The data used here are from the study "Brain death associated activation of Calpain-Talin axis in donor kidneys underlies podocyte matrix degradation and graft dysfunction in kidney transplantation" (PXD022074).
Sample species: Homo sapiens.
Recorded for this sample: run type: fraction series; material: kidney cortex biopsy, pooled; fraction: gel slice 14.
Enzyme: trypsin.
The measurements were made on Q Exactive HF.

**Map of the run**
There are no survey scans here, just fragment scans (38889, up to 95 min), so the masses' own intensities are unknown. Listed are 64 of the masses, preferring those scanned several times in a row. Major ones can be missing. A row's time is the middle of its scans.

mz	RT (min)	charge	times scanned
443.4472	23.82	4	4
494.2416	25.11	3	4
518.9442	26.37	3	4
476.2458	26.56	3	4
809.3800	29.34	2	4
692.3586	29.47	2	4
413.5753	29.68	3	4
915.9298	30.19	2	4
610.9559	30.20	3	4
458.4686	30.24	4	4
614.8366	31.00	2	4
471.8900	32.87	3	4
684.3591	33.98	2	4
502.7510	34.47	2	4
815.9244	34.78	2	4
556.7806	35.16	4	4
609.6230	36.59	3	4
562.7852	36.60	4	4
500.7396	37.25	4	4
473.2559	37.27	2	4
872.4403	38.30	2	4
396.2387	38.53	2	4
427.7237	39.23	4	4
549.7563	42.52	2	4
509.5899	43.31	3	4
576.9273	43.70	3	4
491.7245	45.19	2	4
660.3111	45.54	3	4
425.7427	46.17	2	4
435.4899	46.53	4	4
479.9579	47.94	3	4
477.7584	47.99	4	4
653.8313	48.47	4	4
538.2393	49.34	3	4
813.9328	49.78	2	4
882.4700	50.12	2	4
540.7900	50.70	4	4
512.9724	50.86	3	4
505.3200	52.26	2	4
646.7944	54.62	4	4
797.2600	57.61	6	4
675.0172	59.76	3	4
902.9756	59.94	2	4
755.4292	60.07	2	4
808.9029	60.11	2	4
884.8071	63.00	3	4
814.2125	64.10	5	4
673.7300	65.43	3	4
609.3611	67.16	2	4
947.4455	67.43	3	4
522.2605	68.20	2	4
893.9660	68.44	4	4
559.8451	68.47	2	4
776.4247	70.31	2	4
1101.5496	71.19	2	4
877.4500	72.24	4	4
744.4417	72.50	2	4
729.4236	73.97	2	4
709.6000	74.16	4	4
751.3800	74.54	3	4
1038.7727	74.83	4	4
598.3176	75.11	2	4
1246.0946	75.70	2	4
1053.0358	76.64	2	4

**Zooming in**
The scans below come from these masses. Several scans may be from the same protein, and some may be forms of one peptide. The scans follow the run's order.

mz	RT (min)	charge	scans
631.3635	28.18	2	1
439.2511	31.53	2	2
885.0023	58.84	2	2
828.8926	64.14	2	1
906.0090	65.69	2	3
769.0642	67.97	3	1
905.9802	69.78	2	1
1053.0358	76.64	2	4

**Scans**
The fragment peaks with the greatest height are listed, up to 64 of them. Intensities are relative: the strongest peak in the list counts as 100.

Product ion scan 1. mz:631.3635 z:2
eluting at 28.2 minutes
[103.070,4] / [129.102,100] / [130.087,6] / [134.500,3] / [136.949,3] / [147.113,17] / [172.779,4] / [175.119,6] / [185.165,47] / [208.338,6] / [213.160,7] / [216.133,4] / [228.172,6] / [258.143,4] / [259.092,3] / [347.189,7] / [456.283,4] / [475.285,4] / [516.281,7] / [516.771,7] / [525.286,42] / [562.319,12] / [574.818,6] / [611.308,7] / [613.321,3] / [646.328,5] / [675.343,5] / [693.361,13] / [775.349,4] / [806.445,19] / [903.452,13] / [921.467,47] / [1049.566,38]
Peak annotations: y1-18 (129.10) | y1-17 (130.09) | y1 (147.11) | a2 (185.17) | b2 (213.16) | internal SK (216.13) | internal VK (228.17) | y2-18 (258.14) | y3 (347.19) | b4 (456.28) | y4 (475.29) | y9-18(2+) (516.28) | y9-17(2+) (516.77) | y9(2+) (525.29) | y5 (562.32) | y10(2+) (574.82) | y6-18 (675.34) | y6 (693.36) | y7 (806.45) | y8-18 (903.45) | y8 (921.47) | y9 (1049.57)
Candidate sequences:
#1 IVKDLMSKAEK, near certain, 99%
From: Phosphoglycerate kinase 1 (PGK1, P00558)

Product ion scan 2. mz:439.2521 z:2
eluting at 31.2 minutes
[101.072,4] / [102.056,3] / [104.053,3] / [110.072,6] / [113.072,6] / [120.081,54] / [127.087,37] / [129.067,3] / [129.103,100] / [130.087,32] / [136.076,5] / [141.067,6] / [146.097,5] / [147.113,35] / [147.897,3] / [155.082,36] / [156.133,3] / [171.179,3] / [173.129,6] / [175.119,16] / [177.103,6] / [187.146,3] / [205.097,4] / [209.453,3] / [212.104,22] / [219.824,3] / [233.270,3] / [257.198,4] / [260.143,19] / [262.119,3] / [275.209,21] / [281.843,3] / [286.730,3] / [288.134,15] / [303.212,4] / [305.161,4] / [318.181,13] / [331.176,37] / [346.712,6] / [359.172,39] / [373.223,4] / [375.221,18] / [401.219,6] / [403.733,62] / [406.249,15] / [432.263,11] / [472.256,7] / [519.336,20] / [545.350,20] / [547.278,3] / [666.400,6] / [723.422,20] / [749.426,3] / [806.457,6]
Peak annotations: no ion series assigned
Candidate sequences: no reliable match

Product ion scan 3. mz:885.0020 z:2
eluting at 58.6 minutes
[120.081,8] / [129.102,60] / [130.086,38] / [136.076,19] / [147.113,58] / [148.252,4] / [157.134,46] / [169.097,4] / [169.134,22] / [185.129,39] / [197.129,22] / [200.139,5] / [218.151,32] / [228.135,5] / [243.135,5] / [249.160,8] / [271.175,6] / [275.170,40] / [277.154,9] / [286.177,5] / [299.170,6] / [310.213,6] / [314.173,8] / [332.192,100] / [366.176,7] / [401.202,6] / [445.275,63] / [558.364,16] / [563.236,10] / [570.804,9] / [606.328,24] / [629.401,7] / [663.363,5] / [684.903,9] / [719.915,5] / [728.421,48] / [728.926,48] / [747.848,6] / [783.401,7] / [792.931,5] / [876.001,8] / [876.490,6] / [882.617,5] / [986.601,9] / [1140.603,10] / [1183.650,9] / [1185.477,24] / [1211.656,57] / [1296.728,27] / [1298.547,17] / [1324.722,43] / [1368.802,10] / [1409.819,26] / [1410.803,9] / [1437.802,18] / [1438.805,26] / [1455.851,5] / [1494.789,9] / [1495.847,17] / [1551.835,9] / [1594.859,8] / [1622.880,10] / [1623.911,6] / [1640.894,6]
Peak annotations: imm. F (120.08) | y1-18 (129.10) | y1-17 (130.09) | y1 (147.11) | a2 (157.13) | b2 (185.13) | y2-18 (200.14) | y2 (218.15) | internal LGG (228.14) | internal LE (243.14) | y3 (275.17) | a3 (286.18) | internal LGGA (299.17) | b3 (314.17) | y4 (332.19) | b4 (401.20) | y5 (445.28) | y6 (558.36) | b10(2+) (570.80) | b11(2+) (606.33) | y7 (629.40) | y13(2+) (684.90) | y14-17(2+) (719.92) | y14(2+) (728.42) | y14(2+)+i (728.93) | b7 (783.40) | y15(2+) (792.93) | prec-18(2+) (876.00) | prec-17(2+) (876.49) | y10 (986.60) | b10 (1140.60) | a11 (1183.65) | b11 (1211.66) | a12 (1296.73) | b12 (1324.72) | y13 (1368.80) | a13 (1409.82) | b13 (1437.80) | y14-17 (1438.81) | y14 (1455.85) | b15 (1551.84) | b16 (1622.88)
Candidate sequences:
#1 ALESPERPFLAILGGAK, near certain, 99%
From: Phosphoglycerate kinase 1 (PGK1, P00558)

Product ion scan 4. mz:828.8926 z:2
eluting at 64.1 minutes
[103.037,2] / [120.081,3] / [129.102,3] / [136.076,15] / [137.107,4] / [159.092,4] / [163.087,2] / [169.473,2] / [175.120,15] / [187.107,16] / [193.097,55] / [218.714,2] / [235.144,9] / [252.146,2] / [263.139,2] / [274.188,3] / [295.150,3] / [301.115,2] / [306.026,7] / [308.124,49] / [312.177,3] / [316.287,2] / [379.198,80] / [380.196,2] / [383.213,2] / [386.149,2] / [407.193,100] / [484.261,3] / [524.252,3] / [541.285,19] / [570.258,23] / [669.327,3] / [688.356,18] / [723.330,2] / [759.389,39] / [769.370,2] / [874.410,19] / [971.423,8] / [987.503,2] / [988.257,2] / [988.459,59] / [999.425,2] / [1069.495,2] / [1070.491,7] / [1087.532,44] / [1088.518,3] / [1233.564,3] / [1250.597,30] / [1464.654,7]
Peak annotations: imm. F (120.08) | imm. Y (136.08) | y1 (175.12) | internal VY-28 (235.14) | internal VY (263.14) | y2-17 (295.15) | internal NDA (301.12) | b3 (308.12) | y2 (312.18) | a4 (379.20) | y7(2+) (380.20) | y3 (383.21) | b4 (407.19) | y4 (484.26) | y5-17 (524.25) | y5 (541.29) | b5 (570.26) | b6 (669.33) | y6 (688.36) | y7 (759.39) | y8 (874.41) | y9-17 (971.42) | y9 (988.46) | y10-17 (1070.49) | y10 (1087.53) | y11-17 (1233.56) | y11 (1250.60) | b14-18 (1464.65)
Candidate sequences:
#1 LGDVYVNDAFGTAHR with a sodium ion in place of a proton (+21.982 Da) (unlocalised), very likely, 90%
From: Phosphoglycerate kinase 1 (PGK1, P00558) (or a close relative)

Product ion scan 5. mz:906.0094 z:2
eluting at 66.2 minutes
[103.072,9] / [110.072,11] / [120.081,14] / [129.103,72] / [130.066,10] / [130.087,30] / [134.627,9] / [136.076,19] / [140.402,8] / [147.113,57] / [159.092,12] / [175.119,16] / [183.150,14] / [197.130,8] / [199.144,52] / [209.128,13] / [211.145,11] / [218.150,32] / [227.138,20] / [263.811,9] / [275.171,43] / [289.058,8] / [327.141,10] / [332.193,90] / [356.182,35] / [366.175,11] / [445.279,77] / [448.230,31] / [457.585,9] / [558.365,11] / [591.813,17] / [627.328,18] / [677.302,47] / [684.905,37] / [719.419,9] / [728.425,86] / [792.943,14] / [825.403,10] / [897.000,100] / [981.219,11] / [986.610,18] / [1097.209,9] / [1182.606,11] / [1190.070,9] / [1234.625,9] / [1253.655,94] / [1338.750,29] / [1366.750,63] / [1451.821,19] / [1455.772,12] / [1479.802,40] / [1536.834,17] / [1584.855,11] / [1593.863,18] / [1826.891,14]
Relative to scan 3, this peptide measures about 42.01 Da heavier. Recurring here: scan 3's y3, y4, y5, y6, y10, y13(2+), y14(2+) and y15(2+). Moved by the same mass, divided by the ion's charge: scan 3's b2 to 227.14, b3 to 356.18, b7 to 825.40, b10 to 1182.61, b10(2+) to 591.81.
Peak annotations: imm. F (120.08) | y1-18 (129.10) | y1-17 (130.09) | y1 (147.11) | a2 (199.14) | b2-18 (209.13) | y2 (218.15) | b2 (227.14) | y3 (275.17) | y4 (332.19) | b3 (356.18) | y5 (445.28) | y6 (558.37) | b10(2+) (591.81) | b11(2+) (627.33) | y13(2+) (684.91) | y14-18(2+) (719.42) | y14(2+) (728.43) | y15(2+) (792.94) | b7 (825.40) | prec-18(2+) (897.00) | y10 (986.61) | b10 (1182.61) | b11 (1253.66) | a12 (1338.75) | b12 (1366.75) | a13 (1451.82) | b13 (1479.80) | b14 (1536.83) | y15 (1584.86) | b15 (1593.86)
Candidate sequences:
#1 (ac)-ALESPERPFLAILGGAK, likely, 75%
#2 something unlisted, long shot, 25%
From: Phosphoglycerate kinase 1 (PGK1, P00558), if the peptide is right

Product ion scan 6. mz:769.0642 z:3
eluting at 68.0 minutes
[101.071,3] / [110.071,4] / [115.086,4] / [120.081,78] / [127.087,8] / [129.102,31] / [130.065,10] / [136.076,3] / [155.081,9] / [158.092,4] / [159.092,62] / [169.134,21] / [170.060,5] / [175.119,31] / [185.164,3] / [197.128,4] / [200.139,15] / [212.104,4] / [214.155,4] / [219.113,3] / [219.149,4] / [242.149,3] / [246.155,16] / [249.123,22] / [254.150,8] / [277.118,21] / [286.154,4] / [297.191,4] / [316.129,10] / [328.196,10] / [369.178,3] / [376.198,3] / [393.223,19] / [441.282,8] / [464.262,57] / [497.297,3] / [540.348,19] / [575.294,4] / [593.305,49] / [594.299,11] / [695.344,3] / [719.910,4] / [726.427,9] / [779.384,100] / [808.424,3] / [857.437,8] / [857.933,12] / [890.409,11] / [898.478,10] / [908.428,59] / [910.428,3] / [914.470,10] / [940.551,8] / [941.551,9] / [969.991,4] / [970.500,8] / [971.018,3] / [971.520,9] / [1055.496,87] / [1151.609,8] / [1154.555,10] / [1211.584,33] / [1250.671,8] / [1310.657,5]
Peak annotations: imm. Q (101.07) | imm. F (120.08) | internal GP-28 (127.09) | internal GP (155.08) | y1-17 (158.09) | imm. W (159.09) | internal PV-28 (169.13) | y1 (175.12) | internal PV (197.13) | b2 (200.14) | internal QI-28 (214.16) | internal AF (219.11) | internal QI (242.15) | y2 (246.16) | internal FE-28 (249.12) | internal GPV (254.15) | internal FE (277.12) | internal VW (286.15) | internal EW (316.13) | b3 (328.20) | internal N(deam)GPV (369.18) | y3-17 (376.20) | y3 (393.22) | b4 (441.28) | y4 (464.26) | b5 (540.35) | y5-18 (575.29) | y5 (593.31) | y12-18(2+) (695.34) | b6 (726.43) | y6 (779.38) | y7-18 (890.41) | b8 (898.48) | y7 (908.43) | y8 (1055.50) | b11 (1151.61) | y9 (1154.56) | y10 (1211.58) | b12 (1250.67) | y11 (1310.66)
Candidate sequences:
#1 AKQIVWN(deam)GPVGVFEWEAFAR, near certain, 98%
From: Phosphoglycerate kinase 1 (PGK1, P00558)

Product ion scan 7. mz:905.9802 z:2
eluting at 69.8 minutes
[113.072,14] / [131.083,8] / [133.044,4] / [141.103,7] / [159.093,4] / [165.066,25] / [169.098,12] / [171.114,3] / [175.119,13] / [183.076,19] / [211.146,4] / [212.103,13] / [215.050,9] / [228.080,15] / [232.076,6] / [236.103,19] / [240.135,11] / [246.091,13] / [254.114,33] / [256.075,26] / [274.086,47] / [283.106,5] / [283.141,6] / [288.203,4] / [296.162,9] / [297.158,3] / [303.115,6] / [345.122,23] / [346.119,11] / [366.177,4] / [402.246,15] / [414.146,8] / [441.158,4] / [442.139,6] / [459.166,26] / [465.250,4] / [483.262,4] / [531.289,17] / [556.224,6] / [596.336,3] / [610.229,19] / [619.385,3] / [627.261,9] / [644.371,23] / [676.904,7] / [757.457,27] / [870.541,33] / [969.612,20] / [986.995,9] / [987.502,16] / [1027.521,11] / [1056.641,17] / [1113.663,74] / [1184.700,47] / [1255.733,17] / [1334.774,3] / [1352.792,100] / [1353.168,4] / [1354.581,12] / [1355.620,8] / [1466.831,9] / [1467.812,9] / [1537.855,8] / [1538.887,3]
Peak annotations: imm. C(cam) (133.04) | internal PA-28 (141.10) | internal PA (169.10) | y1 (175.12) | internal NP (212.10) | internal C(cam)A (232.08) | internal PAA (240.14) | a2 (246.09) | b2-18 (256.08) | b2 (274.09) | internal ANP (283.14) | y2 (288.20) | internal PAAG (297.16) | b3 (345.12) | internal C(cam)AN (346.12) | y3 (402.25) | b4-18 (441.16) | b4-17 (442.14) | b4 (459.17) | y4 (531.29) | b5 (556.22) | b6-17 (610.23) | b6 (627.26) | y5 (644.37) | y13(2+) (676.90) | y6 (757.46) | y7 (870.54) | y8 (969.61) | y9 (1056.64) | y10 (1113.66) | y11 (1184.70) | y12 (1255.73) | y13-18 (1334.77) | y13 (1352.79) | y14 (1466.83)
Candidate sequences:
#1 (ac)-AC(cam)ANPAAGSVILLENLR, likely, 80%
#2 something unlisted, long shot, 20%
From: Phosphoglycerate kinase 1 (PGK1, P00558), if the peptide is right

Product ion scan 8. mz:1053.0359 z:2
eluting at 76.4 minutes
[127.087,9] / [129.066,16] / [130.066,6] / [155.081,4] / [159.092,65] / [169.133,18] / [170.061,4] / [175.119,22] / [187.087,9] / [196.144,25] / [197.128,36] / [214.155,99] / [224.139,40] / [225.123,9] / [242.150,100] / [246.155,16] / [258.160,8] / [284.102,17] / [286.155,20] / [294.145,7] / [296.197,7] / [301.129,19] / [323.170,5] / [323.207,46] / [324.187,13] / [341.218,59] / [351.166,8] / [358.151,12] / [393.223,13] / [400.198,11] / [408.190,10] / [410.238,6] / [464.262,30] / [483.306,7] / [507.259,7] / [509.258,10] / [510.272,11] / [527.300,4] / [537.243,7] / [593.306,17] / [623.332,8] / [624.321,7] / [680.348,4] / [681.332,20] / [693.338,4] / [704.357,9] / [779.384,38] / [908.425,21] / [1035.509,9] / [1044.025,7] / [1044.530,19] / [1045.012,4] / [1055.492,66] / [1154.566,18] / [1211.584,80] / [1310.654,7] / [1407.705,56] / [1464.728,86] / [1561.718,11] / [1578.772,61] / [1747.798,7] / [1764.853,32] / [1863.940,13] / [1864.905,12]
Compared with scan 6, this peptide measures about 200.11 Da lighter. The peaks in common include scan 6's y4, y5, y6, y7, y8, y9, y10 and y11.
Peak annotations: internal GP-28 (127.09) | internal GP (155.08) | imm. W (159.09) | internal PV-28 (169.13) | y1 (175.12) | internal PV (197.13) | a2 (214.16) | b2-18 (224.14) | b2-17 (225.12) | b2 (242.15) | y2 (246.16) | internal VW-28 (258.16) | internal VW (286.16) | internal WN (301.13) | b3-18 (323.21) | b3 (341.22) | internal WNG (358.15) | y3 (393.22) | internal VWN (400.20) | y4 (464.26) | b4-17 (510.27) | b4 (527.30) | y5 (593.31) | b5-18 (623.33) | b6-18 (680.35) | b6-17 (681.33) | y12(2+) (704.36) | y6 (779.38) | y7 (908.43) | prec-18(2+) (1044.03) | prec-17(2+) (1044.53) | y8 (1055.49) | y9 (1154.57) | y10 (1211.58) | y11 (1310.65) | y12 (1407.71) | y13 (1464.73) | y14 (1578.77) | y15 (1764.85)
Candidate sequences:
#1 QIVWNGPVGVFEWEAFAR, near certain, 99%
From: Phosphoglycerate kinase 1 (PGK1, P00558)

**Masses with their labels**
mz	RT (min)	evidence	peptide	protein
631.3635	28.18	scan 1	IVKDLMSKAEK	PGK1
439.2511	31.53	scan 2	unassigned	-
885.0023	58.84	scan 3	ALESPERPFLAILGGAK	PGK1
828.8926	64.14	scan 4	LGDVYVNDAFGTAHR, carrying a sodium ion in place of a proton (+21.982 Da) at an undetermined site	PGK1 (or a close relative)
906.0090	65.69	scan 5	(ac)-ALESPERPFLAILGGAK (uncertain)	PGK1, if the peptide is right
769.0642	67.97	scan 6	AKQIVWN(deam)GPVGVFEWEAFAR	PGK1
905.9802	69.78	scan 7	(ac)-AC(cam)ANPAAGSVILLENLR (uncertain)	PGK1, if the peptide is right
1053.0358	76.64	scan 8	QIVWNGPVGVFEWEAFAR	PGK1

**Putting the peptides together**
- Scans 1, 3, 4, 6 and 8: 5 peptides of Phosphoglycerate kinase 1 (PGK1, P00558). These scans cover residues 157-171, 200-216, 265-275 and 331-350 of its 417 residues. 1 of the peptides could also come from a close relative. Scans 5 and 7 may belong here too.